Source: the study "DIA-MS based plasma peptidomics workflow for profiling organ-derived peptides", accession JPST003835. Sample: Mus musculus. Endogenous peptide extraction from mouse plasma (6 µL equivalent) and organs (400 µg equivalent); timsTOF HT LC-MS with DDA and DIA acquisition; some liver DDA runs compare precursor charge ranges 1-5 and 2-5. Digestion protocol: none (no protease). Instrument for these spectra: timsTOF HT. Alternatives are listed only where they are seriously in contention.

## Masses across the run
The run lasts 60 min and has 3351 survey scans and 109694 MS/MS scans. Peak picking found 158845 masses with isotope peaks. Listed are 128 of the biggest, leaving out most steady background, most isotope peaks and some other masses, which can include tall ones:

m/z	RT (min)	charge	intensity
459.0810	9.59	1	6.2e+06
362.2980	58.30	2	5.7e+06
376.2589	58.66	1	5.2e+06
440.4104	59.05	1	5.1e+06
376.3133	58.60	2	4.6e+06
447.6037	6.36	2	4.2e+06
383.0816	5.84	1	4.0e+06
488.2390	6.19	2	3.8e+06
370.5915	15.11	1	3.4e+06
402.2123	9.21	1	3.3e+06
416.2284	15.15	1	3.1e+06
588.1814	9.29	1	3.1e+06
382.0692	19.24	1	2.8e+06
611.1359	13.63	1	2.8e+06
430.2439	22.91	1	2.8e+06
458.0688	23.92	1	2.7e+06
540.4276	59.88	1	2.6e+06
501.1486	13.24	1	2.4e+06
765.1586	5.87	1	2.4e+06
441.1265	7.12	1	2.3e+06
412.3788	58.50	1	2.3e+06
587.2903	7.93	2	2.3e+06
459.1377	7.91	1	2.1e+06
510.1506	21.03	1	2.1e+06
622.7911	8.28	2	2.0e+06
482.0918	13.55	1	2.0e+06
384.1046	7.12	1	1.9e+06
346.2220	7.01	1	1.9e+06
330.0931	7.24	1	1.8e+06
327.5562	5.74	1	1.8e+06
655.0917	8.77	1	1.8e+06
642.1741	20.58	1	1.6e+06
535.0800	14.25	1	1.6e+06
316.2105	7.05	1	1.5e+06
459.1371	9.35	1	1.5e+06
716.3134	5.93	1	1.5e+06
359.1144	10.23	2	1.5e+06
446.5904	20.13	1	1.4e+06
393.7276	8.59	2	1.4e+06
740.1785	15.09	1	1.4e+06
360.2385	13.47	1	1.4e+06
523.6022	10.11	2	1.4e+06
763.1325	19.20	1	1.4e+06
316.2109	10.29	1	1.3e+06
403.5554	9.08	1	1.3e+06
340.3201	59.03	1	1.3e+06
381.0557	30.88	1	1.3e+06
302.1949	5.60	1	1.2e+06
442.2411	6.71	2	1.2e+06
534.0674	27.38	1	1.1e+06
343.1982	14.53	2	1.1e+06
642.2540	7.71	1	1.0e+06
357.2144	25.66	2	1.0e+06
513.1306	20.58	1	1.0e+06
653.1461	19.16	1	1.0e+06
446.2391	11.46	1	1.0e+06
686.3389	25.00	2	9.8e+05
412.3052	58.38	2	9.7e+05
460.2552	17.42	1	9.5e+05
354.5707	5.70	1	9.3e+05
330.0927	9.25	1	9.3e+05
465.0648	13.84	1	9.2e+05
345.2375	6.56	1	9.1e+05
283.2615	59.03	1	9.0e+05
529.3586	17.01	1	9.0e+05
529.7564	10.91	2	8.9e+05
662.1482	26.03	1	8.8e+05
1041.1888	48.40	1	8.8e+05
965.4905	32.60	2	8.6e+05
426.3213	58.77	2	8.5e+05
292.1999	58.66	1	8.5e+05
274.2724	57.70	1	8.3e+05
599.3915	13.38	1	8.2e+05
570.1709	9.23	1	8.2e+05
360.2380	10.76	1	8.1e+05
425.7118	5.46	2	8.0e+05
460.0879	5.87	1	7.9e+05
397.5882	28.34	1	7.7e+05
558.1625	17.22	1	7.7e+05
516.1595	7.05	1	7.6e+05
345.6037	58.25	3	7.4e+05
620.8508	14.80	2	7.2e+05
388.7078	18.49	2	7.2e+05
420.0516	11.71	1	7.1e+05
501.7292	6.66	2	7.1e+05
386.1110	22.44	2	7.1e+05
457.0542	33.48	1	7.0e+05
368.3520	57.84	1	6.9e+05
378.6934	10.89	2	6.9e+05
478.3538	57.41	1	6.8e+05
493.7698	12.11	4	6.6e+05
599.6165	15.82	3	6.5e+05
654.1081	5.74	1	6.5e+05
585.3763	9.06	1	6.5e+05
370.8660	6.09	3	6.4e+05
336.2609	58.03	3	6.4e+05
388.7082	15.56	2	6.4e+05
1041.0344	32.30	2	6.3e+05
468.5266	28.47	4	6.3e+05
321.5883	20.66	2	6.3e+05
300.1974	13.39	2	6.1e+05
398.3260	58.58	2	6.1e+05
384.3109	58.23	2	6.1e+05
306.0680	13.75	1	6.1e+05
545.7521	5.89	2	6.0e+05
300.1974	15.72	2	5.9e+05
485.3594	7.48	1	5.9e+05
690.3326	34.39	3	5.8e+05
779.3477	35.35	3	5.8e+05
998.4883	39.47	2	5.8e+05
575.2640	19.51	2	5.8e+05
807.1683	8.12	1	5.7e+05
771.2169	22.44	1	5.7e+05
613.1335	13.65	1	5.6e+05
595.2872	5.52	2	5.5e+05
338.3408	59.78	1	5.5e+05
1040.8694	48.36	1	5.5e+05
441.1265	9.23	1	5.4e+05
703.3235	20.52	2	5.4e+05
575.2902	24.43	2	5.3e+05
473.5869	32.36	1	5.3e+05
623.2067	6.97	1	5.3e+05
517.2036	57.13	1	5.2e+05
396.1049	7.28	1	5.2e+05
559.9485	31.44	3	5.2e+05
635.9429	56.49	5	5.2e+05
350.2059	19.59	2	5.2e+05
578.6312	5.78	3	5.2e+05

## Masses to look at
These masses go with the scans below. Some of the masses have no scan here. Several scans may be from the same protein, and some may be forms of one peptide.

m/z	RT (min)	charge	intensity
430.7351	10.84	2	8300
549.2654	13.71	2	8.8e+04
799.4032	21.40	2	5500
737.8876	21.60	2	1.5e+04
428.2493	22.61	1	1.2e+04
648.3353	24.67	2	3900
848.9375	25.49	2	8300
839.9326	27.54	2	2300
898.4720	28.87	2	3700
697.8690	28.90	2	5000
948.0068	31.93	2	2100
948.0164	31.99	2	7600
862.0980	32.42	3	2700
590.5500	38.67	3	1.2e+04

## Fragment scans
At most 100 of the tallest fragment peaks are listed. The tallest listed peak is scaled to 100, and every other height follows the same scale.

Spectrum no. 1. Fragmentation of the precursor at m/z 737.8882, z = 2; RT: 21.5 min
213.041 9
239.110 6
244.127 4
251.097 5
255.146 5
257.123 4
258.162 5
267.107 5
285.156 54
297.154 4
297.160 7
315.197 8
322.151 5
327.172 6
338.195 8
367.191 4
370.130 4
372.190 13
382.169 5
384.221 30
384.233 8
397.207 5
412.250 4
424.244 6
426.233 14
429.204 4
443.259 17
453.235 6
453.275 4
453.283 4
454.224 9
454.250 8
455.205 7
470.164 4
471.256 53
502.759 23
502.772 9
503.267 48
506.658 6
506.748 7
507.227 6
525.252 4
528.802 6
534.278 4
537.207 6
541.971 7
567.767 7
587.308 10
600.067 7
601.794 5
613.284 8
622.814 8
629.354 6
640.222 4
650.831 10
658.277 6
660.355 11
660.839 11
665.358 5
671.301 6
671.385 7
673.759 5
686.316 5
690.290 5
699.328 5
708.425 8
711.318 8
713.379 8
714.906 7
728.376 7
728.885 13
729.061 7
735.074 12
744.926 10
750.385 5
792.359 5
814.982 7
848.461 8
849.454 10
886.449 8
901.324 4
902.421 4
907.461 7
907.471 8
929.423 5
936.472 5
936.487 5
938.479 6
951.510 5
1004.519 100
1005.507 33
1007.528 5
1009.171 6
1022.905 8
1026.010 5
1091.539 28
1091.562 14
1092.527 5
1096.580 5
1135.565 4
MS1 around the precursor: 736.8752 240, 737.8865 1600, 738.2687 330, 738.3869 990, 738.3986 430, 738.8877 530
Matched peaks: {"y_9": 1004.519, "b_3": 285.156, "b_5": 471.256, "b_4": 384.221, "y_10": 1091.539, "y_9^2": 502.759, "a_5": 443.259, "precursor-H2O^2": 728.885, "y_12-H2O^2": 650.831, "y_11-NH3^2": 587.308, "b_5-NH3": 454.224, "y_8": 907.461, "y_2": 255.146, "b_7": 665.358, "b_4-NH3": 367.191, "y_4": 453.283}
Hits:
* GVQVSPPNENVVVH, probability 0.99
Source protein: Pancreatic alpha-amylase 2a5 (Amy2a5, P00688)

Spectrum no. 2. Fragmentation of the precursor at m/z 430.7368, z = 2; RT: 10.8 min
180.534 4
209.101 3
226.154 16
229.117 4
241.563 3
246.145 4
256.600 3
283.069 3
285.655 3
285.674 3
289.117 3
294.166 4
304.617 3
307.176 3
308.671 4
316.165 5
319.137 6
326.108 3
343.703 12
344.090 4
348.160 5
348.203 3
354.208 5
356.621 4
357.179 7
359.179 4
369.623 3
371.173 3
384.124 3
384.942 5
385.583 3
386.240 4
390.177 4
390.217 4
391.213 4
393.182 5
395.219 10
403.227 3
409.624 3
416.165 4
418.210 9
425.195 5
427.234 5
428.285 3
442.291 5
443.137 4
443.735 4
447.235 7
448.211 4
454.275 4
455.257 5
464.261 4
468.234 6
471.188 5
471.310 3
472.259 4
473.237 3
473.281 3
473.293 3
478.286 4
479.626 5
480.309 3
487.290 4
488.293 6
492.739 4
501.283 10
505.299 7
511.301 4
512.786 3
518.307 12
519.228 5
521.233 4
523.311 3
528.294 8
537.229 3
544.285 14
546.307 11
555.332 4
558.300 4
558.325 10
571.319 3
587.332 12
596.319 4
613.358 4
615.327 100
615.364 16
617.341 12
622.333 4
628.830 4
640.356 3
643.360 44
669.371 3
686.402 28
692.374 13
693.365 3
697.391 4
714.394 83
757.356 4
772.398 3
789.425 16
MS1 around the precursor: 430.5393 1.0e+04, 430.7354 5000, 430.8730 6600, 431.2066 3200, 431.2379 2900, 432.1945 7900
Matched peaks: {"b_7": 615.327, "b_8": 714.394, "a_8": 686.402, "y_8": 789.425, "internal-PKGFGG": 544.285, "y_7": 692.374, "a_7": 587.332, "b_5": 501.283, "y_8^2": 395.219, "b_6": 558.300, "y_2-NH3": 229.117, "internal-KGFG": 390.217, "y_2": 246.145, "y_8-NH3": 772.398}
Hits:
* APKGFGGVQ, probability 0.99
Source protein: Pancreatic alpha-amylase 2a5 (Amy2a5, P00688)

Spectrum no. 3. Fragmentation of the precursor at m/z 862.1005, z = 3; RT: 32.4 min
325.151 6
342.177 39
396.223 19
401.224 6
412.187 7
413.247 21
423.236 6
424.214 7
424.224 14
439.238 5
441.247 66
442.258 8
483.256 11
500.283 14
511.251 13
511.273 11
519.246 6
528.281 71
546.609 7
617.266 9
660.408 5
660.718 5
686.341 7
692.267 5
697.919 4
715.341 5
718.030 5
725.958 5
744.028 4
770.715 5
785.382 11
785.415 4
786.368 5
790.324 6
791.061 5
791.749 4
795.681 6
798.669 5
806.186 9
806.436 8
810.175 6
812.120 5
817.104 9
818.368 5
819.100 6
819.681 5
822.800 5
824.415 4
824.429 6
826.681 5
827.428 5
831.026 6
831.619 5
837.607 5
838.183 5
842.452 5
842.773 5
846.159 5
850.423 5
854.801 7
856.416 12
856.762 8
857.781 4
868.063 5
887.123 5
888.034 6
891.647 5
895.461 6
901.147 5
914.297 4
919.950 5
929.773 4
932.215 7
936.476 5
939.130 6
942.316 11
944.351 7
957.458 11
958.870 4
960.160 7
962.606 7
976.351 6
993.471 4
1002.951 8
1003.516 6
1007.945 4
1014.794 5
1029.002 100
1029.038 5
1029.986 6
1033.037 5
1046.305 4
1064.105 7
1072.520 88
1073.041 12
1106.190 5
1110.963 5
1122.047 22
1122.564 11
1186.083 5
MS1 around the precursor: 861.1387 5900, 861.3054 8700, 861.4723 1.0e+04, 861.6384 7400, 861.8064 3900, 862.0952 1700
Matched peaks: {"y_17^2": 1029.002, "y_18^2": 1072.520, "b_6": 528.281, "b_5": 441.247, "b_4": 342.177, "y_19^2": 1122.047, "a_6": 500.283, "b_5-NH3": 424.224, "b_6-NH3": 511.251, "precursor-NH3^3": 856.416, "y_7": 957.458, "y_4": 617.266, "b_4-NH3": 325.151, "b_5-H2O": 423.236, "y_20^2": 1186.083, "b_20^2": 1033.037, "y_20^3": 791.061}
Hits:
* GGVQVSPPNENVVVHNPSRPWWE, probability 0.90
Source protein: Pancreatic alpha-amylase 2a5 (Amy2a5, P00688)

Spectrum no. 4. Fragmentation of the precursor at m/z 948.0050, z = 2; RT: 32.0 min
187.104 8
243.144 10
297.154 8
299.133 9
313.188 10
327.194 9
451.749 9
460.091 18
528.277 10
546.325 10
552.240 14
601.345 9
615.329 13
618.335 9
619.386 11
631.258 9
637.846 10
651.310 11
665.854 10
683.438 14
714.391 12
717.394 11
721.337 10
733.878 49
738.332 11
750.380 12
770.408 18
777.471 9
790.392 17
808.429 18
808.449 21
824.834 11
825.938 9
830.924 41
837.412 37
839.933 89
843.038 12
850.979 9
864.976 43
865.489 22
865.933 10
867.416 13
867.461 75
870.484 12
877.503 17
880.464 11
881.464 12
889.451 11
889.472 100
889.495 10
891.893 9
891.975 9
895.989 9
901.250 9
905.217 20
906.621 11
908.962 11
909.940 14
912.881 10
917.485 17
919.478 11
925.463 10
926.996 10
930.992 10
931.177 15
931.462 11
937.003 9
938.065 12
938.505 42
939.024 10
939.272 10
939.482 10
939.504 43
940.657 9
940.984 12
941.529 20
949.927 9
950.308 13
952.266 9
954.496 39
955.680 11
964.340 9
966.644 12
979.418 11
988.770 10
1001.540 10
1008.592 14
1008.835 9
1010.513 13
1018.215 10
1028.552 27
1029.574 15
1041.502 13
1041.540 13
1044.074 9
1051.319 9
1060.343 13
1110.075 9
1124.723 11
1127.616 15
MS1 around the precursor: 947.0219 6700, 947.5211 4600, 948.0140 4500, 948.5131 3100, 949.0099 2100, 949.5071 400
Matched peaks: {"b_18^2": 889.472, "b_17^2": 839.933, "y_8": 867.461, "b_17-H2O^2": 830.924, "y_9": 954.496, "b_11": 1028.552, "b_10": 941.529, "y_7": 770.408, "b_16^2": 790.392, "internal-PPNEN": 552.240, "b_7": 615.329, "b_8": 714.391, "internal-PPNENV": 651.310, "b_18-H2O^2": 880.464, "internal-NVV": 313.188, "precursor-NH3^2": 939.482}
Hits:
* APKGFGGVQVSPPNENVVV, probability 0.90
Source protein: Pancreatic alpha-amylase 2a5 (Amy2a5, P00688)

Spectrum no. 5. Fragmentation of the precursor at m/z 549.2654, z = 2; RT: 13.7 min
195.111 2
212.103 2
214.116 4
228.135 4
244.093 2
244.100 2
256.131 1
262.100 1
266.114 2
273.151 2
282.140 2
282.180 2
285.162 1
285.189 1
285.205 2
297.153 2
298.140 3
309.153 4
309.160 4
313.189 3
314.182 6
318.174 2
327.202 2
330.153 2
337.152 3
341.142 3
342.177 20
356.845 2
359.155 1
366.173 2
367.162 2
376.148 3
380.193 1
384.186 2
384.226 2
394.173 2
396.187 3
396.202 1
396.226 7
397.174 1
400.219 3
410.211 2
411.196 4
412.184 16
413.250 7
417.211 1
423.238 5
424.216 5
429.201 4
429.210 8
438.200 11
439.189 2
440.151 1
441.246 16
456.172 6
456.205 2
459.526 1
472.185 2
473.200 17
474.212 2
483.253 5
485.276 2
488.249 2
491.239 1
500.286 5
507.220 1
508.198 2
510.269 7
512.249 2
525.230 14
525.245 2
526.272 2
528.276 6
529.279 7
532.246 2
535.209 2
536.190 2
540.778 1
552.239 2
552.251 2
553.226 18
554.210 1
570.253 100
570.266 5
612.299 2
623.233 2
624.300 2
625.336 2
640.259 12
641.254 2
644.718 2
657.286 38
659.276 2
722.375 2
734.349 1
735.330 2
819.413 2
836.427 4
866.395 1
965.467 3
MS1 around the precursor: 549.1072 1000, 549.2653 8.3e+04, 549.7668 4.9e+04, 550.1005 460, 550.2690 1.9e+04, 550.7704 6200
Relative to scan 3, this peptide measures about 1486.76 Da lighter. Recurring here: scan 3's b_4, b_5 and b_6.
Matched peaks: {"y_5": 570.253, "y_6": 657.286, "b_4": 342.177, "y_5-NH3": 553.226, "y_4": 473.200, "b_5": 441.246, "y_6-NH3": 640.259, "internal-PPNE": 438.200, "b_6-H2O": 510.269, "a_5": 413.250, "b_6": 528.276, "y_4-NH3": 456.172, "a_4": 314.182, "a_6": 500.286, "b_5-H2O": 423.238, "b_5-NH3": 424.216, "b_9": 836.427, "b_3": 214.116, "internal-VQ": 228.135, "b_10": 965.467, "y_3": 376.148, "internal-SPPN": 396.187, "b_8": 722.375, "internal-PN": 212.103, "internal-VQV": 327.202, "y_2-H2O": 244.093, "internal-PP": 195.111, "b_9-NH3": 819.413, "internal-GVQV": 384.226, "b_7": 625.336, "y_5-H2O": 552.239, "y_2": 262.100, "y_8-H2O": 866.395}
Hits:
* GGVQVSPPNEN, probability 0.99
Source protein: Pancreatic alpha-amylase 2a5 (Amy2a5, P00688)

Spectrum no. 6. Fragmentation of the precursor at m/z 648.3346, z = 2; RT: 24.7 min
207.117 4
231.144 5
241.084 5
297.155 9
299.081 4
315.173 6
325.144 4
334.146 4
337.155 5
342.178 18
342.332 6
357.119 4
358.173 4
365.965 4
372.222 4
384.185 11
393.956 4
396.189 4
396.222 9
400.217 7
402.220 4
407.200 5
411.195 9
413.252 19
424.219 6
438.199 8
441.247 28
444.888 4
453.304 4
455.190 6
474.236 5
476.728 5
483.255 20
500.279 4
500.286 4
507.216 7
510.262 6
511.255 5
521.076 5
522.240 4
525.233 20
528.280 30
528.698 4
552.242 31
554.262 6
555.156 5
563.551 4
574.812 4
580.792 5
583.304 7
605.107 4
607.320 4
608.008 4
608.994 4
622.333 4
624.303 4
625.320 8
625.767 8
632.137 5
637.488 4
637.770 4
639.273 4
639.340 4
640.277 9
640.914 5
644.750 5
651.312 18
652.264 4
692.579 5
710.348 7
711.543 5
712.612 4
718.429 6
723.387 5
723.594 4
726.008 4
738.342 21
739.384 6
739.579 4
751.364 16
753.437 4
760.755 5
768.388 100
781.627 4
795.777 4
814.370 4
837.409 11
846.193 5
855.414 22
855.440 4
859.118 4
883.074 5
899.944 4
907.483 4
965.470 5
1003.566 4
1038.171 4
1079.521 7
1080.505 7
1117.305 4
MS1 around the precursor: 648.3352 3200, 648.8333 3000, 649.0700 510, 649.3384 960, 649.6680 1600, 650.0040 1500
Against scan 5, the neutral mass is about 198.14 Da heavier. Recurring here: that scan's b_4, b_5, b_6 and b_10. Moved by the same mass: scan 5's y_5 to 768.388 (y_7 here), y_6 to 855.414 (y_8 here).
Matched peaks: {"y_7": 768.388, "internal-PPNEN": 552.242, "b_6": 528.280, "b_5": 441.247, "y_8": 855.414, "a_5": 413.252, "internal-PPNENV": 651.312, "b_4": 342.178, "y_7-NH3": 751.364, "y_8-H2O": 837.409, "internal-PPNE": 438.199, "b_11": 1079.521, "b_6-H2O": 510.262, "internal-PNENV": 554.262, "b_5-NH3": 424.219, "internal-PNEN": 455.190, "b_6-NH3": 511.255, "b_10": 965.470, "internal-SPPN": 396.189, "a_6": 500.286, "b_7-H2O": 607.320}
Hits:
* GGVQVSPPNENVV, probability 0.99
Source protein: Pancreatic alpha-amylase 2a5 (Amy2a5, P00688)

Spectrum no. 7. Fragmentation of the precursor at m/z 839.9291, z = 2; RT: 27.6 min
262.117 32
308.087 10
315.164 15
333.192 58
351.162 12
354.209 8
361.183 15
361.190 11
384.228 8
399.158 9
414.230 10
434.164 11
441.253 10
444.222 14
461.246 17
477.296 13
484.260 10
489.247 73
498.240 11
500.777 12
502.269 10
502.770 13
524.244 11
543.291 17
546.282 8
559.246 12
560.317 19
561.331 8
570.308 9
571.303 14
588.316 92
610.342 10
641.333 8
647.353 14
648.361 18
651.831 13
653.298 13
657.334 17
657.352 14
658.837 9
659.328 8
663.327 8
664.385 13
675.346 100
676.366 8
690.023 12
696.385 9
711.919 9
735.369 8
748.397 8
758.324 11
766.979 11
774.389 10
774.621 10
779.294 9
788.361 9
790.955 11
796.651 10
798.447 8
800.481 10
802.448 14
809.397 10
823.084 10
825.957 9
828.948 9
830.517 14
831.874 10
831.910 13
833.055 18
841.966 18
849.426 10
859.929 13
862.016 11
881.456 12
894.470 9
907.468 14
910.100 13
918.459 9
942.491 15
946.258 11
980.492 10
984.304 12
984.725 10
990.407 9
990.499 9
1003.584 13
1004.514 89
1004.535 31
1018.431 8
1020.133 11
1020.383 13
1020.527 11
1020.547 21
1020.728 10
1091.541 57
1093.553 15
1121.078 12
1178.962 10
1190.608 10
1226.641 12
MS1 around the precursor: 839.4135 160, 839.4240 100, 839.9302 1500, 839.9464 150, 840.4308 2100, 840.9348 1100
Against scan 1, the neutral mass is about 204.08 Da heavier. Shared peaks include that scan's y_8, y_9, y_9^2 and y_10. Moved by the same mass: scan 1's b_3 to 489.247 (b_5 here), b_4 to 588.316 (b_6 here), b_5 to 675.346 (b_7 here).
Matched peaks: {"b_7": 675.346, "b_6": 588.316, "y_9": 1004.514, "b_5": 489.247, "a_4": 333.192, "y_10": 1091.541, "b_3": 262.117, "a_6": 560.317, "b_7-H2O": 657.334, "internal-QVS": 315.164, "a_7": 647.353, "y_8": 907.468, "y_9^2": 502.770, "b_4": 361.190, "y_11": 1190.608, "b_6-H2O": 570.308, "y_3": 354.209, "y_10^2": 546.282, "internal-GVQV": 384.228}
Hits:
* FGGVQVSPPNENVVVH, probability 0.90
Source protein: Pancreatic alpha-amylase 2a5 (Amy2a5, P00688)

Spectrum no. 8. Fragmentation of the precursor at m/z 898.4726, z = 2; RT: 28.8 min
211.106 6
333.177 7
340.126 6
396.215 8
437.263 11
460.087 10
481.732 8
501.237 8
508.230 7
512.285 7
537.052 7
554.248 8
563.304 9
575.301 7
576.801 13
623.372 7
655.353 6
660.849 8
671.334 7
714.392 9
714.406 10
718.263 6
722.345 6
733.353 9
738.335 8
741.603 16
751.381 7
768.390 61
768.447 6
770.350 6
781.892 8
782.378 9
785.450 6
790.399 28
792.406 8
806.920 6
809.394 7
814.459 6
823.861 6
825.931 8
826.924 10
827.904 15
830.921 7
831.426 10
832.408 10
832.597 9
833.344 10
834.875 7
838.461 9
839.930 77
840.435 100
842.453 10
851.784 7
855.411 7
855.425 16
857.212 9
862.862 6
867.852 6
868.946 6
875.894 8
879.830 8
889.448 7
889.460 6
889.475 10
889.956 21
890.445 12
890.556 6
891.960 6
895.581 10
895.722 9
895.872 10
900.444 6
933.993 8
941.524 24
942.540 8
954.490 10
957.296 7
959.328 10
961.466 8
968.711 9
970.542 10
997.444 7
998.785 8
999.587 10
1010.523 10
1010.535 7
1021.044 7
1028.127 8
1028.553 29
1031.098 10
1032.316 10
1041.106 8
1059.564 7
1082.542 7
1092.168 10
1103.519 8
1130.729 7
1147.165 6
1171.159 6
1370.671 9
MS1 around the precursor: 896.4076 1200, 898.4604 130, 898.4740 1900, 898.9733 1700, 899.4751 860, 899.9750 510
Against scan 4, the neutral mass is about 99.06 Da lighter. The peaks in common include scan 4's b_8, b_10, b_11, b_16^2 and b_17^2. Shifted by that mass: that scan's y_7 to 671.334 (y_6 here), y_8 to 768.390 (y_7 here), y_9 to 855.425 (y_8 here).
Matched peaks: {"b_17^2 isotope": 840.435, "b_17^2": 839.930, "y_7": 768.390, "b_11": 1028.553, "b_16^2": 790.399, "b_10": 941.524, "precursor-NH3^2": 889.956, "y_8": 855.425, "y_9": 954.490, "b_17-NH3^2": 831.426, "b_9": 842.453, "b_12^2": 563.304, "b_8": 714.392, "b_16-NH3^2": 781.892, "b_17-H2O^2": 830.921, "y_6": 671.334, "y_10": 1082.542, "b_11-H2O": 1010.535, "a_9": 814.459, "precursor-H2O^2": 889.460}
Hits:
* APKGFGGVQVSPPNENVV, probability 0.90
Source protein: Pancreatic alpha-amylase 2a5 (Amy2a5, P00688)

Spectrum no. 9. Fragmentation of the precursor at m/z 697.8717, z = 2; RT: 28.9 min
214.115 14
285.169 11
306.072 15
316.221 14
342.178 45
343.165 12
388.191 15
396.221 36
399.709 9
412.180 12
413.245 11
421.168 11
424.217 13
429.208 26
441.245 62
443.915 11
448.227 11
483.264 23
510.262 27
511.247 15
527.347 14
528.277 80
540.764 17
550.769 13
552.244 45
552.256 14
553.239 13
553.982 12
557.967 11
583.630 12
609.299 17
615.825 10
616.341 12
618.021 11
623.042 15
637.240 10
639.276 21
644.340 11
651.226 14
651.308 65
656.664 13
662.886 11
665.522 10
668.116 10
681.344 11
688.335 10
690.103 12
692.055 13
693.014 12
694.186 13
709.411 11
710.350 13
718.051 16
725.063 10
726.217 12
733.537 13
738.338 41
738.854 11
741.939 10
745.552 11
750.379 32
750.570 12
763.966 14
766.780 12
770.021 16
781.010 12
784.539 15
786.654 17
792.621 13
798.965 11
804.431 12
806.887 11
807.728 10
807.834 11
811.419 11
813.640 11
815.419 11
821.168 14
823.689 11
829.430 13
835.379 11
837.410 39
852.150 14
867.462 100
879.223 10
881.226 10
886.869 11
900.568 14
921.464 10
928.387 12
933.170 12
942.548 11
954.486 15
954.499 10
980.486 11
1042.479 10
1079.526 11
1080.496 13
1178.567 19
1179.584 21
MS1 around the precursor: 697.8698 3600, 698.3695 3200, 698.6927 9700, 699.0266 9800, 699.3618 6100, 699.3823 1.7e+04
Against scan 6, the neutral mass is about 99.07 Da heavier. Shared peaks include that scan's b_4, b_5, b_6 and b_11. Shifted by that mass: scan 6's y_7 to 867.462 (y_8 here), y_8 to 954.486 (y_9 here).
Matched peaks: {"y_8": 867.462, "b_6": 528.277, "internal-PPNENV": 651.308, "b_5": 441.245, "b_4": 342.178, "internal-PPNEN": 552.244, "b_6-H2O": 510.262, "b_12": 1178.567, "b_6-NH3": 511.247, "y_9": 954.486, "b_3": 214.115, "y_3": 316.221, "b_5-NH3": 424.217, "b_11": 1079.526, "y_4-NH3": 413.245}
Hits:
* GGVQVSPPNENVVV, probability 0.90
Source protein: Pancreatic alpha-amylase 2a5 (Amy2a5, P00688)

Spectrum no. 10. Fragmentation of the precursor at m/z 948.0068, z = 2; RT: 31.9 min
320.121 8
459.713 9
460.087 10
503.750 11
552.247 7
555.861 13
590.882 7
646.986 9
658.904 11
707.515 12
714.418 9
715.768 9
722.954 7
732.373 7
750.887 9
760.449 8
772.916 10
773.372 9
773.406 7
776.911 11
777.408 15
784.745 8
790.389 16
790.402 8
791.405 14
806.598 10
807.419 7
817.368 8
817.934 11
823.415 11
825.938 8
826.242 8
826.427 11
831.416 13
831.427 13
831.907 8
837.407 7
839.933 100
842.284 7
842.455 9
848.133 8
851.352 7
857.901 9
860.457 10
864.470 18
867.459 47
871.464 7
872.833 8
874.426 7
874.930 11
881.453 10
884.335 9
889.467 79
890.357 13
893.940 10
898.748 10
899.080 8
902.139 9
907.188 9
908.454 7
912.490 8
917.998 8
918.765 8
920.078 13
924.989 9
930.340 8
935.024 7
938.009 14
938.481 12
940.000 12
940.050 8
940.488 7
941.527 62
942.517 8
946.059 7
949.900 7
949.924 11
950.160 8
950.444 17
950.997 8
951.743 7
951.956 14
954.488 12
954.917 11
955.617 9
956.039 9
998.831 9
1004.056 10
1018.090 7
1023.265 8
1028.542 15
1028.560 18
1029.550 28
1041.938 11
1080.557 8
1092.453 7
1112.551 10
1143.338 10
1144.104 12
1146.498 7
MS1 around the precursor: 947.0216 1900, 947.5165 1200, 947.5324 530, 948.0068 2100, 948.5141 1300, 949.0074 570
The same precursor as scan 4 and at about the same time. Recurring here: scan 4's b_10, b_11, b_16^2, b_17^2, b_18^2, y_8 and y_9.
Matched peaks: {"b_17^2": 839.933, "b_18^2": 889.467, "b_10": 941.527, "y_8": 867.459, "b_11": 1028.560, "b_17-NH3^2": 831.416, "y_9": 954.488, "b_9": 842.455, "y_18^2": 912.490, "b_16^2": 790.402, "internal-PPNEN": 552.247}
Hits:
* APKGFGGVQVSPPNENVVV, probability 0.90
Source protein: Pancreatic alpha-amylase 2a5 (Amy2a5, P00688)

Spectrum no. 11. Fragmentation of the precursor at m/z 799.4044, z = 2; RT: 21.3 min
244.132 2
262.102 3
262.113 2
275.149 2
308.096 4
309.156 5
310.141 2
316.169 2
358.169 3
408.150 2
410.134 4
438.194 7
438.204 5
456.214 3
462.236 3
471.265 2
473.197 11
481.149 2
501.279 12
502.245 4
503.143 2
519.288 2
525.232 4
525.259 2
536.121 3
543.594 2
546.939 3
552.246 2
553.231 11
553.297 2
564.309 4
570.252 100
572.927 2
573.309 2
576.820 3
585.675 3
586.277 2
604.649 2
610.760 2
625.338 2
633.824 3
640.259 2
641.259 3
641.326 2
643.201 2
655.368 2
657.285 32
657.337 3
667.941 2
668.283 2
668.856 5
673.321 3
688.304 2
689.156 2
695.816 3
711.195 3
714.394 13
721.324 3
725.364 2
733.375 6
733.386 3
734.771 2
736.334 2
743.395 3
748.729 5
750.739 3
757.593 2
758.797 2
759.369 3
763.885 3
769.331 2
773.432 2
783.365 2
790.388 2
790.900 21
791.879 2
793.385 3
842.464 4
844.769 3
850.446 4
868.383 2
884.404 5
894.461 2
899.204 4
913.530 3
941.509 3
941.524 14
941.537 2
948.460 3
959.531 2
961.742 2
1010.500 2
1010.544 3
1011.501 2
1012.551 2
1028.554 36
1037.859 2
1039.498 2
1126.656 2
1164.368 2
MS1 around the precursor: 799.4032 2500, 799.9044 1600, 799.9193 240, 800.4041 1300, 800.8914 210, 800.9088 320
Against scan 8, this peptide measures about 198.14 Da lighter. Recurring here: that scan's b_8, b_10 and b_11. Moved by the same mass: that scan's y_6 to 473.197 (y_4 here), y_7 to 570.252 (y_5 here), y_8 to 657.285 (y_6 here), y_10 to 884.404 (y_8 here).
Matched peaks: {"y_5": 570.252, "b_11": 1028.554, "y_6": 657.285, "b_10": 941.524, "b_8": 714.394, "b_5": 501.279, "y_4": 473.197, "y_5-NH3": 553.231, "b_15^2": 733.375, "b_14^2": 668.856, "y_8": 884.404, "internal-PPN": 309.156, "y_2": 262.102, "b_11-H2O": 1010.544, "a_10": 913.530, "y_15^2": 763.885, "precursor-H2O^2": 790.388, "y_6-NH3": 640.259, "b_10^2": 471.265, "y_5-H2O": 552.246}
Hits:
* APKGFGGVQVSPPNEN, probability 0.99
Source protein: Pancreatic alpha-amylase 2a5 (Amy2a5, P00688)

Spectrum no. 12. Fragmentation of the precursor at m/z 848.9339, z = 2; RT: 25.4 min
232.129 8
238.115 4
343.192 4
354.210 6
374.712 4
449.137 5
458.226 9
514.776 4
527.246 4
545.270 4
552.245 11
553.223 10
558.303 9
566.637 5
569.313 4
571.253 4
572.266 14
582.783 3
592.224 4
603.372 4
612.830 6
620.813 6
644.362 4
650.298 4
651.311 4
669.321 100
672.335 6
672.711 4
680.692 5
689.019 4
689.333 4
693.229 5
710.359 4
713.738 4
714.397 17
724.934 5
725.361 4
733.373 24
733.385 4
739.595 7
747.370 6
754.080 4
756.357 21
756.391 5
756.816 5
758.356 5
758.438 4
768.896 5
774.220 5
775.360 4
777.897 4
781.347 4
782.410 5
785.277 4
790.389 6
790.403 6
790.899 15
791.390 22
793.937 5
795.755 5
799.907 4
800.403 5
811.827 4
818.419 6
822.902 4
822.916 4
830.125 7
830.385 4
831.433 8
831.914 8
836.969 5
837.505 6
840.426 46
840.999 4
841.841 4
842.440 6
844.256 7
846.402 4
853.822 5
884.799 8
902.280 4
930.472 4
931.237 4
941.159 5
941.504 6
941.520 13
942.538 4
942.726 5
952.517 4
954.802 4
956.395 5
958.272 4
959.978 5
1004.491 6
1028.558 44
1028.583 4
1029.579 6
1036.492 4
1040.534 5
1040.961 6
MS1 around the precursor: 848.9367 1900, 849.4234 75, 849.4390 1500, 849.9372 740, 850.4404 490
Against scan 11, the neutral mass is about 99.06 Da heavier. Shared peaks include scan 11's b_8, b_10, b_11 and b_15^2. Shifted by that mass: scan 11's y_4 to 572.266 (y_5 here), y_5 to 669.321 (y_6 here), y_6 to 756.357 (y_7 here).
Matched peaks: {"y_6": 669.321, "precursor-NH3^2": 840.426, "b_11": 1028.558, "b_15^2": 733.373, "y_7": 756.357, "b_8": 714.397, "y_5": 572.266, "b_10": 941.520, "internal-PPNEN": 552.245, "b_6": 558.303, "y_2": 232.129, "b_4": 354.210, "b_9": 842.440, "b_16^2": 790.403, "y_15-NH3^2": 756.391, "b_11^2": 514.776, "y_6-H2O": 651.311}
Hits:
* APKGFGGVQVSPPNENV, probability 0.99
Source protein: Pancreatic alpha-amylase 2a5 (Amy2a5, P00688)

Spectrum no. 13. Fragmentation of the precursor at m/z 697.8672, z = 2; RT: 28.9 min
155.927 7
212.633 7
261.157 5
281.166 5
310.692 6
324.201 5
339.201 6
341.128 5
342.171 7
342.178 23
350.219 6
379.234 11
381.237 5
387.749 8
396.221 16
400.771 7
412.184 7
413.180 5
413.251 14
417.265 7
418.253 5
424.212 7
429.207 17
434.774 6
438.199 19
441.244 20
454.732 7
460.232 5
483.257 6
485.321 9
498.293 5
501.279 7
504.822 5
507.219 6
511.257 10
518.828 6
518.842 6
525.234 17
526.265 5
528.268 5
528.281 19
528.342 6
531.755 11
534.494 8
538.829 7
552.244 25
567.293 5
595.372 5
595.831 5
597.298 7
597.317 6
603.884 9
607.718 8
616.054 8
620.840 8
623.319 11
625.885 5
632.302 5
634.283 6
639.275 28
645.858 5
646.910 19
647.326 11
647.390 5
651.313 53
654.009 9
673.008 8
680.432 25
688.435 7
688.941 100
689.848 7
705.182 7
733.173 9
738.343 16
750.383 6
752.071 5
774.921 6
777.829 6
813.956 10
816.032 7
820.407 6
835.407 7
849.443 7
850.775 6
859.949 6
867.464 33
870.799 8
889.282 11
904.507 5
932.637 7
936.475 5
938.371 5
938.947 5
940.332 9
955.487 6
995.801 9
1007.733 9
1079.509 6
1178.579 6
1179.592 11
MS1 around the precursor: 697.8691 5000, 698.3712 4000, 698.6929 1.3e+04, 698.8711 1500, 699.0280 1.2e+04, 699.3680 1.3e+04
Same precursor as scan 9 and at about the same time. Recurring here: that scan's b_4, b_5, b_6, b_11, b_12 and y_8.
Matched peaks: {"y_8": 867.464, "b_4": 342.178, "b_5": 441.244, "b_6": 528.281, "a_5": 413.251, "b_6-NH3": 511.257, "b_5-NH3": 424.212, "y_8-H2O": 849.443, "b_11": 1079.509, "b_12": 1178.579, "y_9-H2O": 936.475}
Hits:
* GGVQVSPPNENVVV, probability 0.90
Source protein: Pancreatic alpha-amylase 2a5 (Amy2a5, P00688)

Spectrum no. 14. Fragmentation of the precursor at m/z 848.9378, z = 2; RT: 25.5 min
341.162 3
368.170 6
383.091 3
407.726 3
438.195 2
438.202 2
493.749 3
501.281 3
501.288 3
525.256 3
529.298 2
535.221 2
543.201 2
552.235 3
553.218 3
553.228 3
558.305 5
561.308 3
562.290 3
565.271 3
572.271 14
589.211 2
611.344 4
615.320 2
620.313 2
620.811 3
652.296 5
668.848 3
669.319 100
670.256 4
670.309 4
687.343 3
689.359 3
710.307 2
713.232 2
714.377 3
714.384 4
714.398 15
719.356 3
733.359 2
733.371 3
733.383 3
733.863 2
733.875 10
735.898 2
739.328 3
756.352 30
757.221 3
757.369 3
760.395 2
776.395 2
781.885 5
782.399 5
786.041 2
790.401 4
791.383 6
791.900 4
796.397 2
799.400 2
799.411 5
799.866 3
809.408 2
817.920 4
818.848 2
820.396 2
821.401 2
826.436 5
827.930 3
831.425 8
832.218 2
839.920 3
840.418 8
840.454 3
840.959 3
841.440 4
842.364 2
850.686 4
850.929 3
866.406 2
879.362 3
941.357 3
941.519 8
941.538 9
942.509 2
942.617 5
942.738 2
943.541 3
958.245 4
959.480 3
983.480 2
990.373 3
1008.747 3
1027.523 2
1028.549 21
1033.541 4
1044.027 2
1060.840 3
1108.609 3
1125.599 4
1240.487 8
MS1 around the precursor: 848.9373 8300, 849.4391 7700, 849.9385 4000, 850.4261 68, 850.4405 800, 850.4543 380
Same precursor as scan 12 and at about the same time. Shared peaks include that scan's b_8, b_10, b_11, b_15^2, b_16^2, y_5, y_6 and y_7.
Matched peaks: {"y_6": 669.319, "y_7": 756.352, "b_11": 1028.549, "b_8": 714.398, "y_5": 572.271, "precursor-NH3^2": 840.418, "b_10": 941.519, "b_16-NH3^2": 781.885, "y_6-NH3": 652.296, "b_6": 558.305, "b_12": 1125.599, "b_16^2": 790.401, "y_7-NH3": 739.328, "b_15^2": 733.371, "precursor-H2O^2": 839.920, "b_14^2": 668.848, "b_5": 501.281, "internal-PPNE": 438.195, "b_7": 615.320, "y_9": 983.480}
Hits:
* APKGFGGVQVSPPNENV, probability 0.99
Source protein: Pancreatic alpha-amylase 2a5 (Amy2a5, P00688)

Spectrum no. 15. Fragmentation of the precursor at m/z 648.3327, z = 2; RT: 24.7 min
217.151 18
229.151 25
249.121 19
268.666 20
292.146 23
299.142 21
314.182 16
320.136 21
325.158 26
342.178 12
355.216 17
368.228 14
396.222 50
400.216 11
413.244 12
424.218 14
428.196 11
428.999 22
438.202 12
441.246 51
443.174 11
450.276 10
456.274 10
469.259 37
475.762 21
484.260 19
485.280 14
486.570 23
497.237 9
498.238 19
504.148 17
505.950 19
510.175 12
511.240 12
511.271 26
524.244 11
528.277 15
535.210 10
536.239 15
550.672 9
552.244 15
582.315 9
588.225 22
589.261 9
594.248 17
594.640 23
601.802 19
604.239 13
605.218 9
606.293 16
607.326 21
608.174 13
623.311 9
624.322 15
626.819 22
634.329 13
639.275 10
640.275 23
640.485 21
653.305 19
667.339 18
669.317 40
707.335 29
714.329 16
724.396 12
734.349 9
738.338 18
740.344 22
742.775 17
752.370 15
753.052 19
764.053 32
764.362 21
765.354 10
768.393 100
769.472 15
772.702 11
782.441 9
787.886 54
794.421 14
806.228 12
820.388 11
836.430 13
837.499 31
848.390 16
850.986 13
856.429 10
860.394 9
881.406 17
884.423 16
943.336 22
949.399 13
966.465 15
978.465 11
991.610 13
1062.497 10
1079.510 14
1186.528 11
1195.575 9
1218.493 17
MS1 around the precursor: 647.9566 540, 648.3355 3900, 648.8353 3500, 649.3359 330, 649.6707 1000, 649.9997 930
The same precursor as scan 6 and at about the same time. Recurring here: that scan's b_4, b_5, b_6, b_11 and y_7.
Matched peaks: {"y_7": 768.393, "b_5": 441.246, "b_7-H2O": 607.326, "y_2": 217.151, "a_4": 314.182, "b_6": 528.277, "b_5-NH3": 424.218, "b_11": 1079.510, "b_9": 836.430, "b_4": 342.178, "b_11-NH3": 1062.497}
Hits:
* GGVQVSPPNENVV, probability 0.90
Source protein: Pancreatic alpha-amylase 2a5 (Amy2a5, P00688)

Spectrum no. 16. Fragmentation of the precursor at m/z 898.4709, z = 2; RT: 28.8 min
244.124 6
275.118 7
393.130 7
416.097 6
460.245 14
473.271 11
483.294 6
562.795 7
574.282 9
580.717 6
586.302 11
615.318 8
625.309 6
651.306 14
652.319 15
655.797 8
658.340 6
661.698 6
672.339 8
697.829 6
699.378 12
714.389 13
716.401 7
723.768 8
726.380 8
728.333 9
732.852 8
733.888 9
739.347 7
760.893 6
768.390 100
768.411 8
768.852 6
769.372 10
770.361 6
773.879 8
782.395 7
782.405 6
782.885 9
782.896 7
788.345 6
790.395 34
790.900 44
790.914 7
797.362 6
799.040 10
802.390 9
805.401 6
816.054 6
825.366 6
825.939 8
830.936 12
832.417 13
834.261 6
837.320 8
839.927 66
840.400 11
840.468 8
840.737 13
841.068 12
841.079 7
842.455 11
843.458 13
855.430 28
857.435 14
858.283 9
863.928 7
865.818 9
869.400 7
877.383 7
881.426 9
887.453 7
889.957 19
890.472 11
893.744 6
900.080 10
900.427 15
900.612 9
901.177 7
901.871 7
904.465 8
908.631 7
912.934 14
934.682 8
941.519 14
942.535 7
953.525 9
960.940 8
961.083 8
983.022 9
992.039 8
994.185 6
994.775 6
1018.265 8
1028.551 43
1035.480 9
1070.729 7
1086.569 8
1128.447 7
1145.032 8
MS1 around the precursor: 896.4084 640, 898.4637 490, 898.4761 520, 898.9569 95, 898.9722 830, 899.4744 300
Same precursor as scan 8 and at about the same time. Shared peaks include that scan's b_8, b_9, b_10, b_11, b_16^2, b_17^2, y_7 and y_8.
Matched peaks: {"y_7": 768.390, "b_17^2": 839.927, "b_16^2 isotope": 790.900, "b_11": 1028.551, "b_16^2": 790.395, "y_8": 855.430, "precursor-NH3^2": 889.957, "y_4": 460.245, "b_10": 941.519, "internal-PPNENV": 651.306, "b_8": 714.389, "b_17-H2O^2": 830.936, "b_9": 842.455, "y_5": 574.282, "b_7": 615.318}
Hits:
* APKGFGGVQVSPPNENVV, probability 0.99
Source protein: Pancreatic alpha-amylase 2a5 (Amy2a5, P00688)

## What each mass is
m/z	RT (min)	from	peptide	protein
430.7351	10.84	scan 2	APKGFGGVQ	Amy2a5
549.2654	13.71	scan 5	GGVQVSPPNEN	Amy2a5
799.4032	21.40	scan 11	APKGFGGVQVSPPNEN	Amy2a5
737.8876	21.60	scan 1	GVQVSPPNENVVVH	Amy2a5
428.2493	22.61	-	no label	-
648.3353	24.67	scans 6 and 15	GGVQVSPPNENVV	Amy2a5
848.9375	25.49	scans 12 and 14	APKGFGGVQVSPPNENV	Amy2a5
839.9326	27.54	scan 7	FGGVQVSPPNENVVVH	Amy2a5
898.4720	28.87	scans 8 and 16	APKGFGGVQVSPPNENVV	Amy2a5
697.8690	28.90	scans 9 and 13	GGVQVSPPNENVVV	Amy2a5
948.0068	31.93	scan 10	APKGFGGVQVSPPNENVVV	Amy2a5
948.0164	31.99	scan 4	APKGFGGVQVSPPNENVVV	Amy2a5
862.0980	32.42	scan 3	GGVQVSPPNENVVVHNPSRPWWE	Amy2a5
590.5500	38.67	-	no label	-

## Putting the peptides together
- Scans 1, 2, 3, 4, 5, 6, 7, 8, 9, 10, 11, 12, 13, 14, 15 and 16: 11 peptides of Pancreatic alpha-amylase 2a5 (Amy2a5, P00688). These scans cover residues 48-75 of its 508 residues.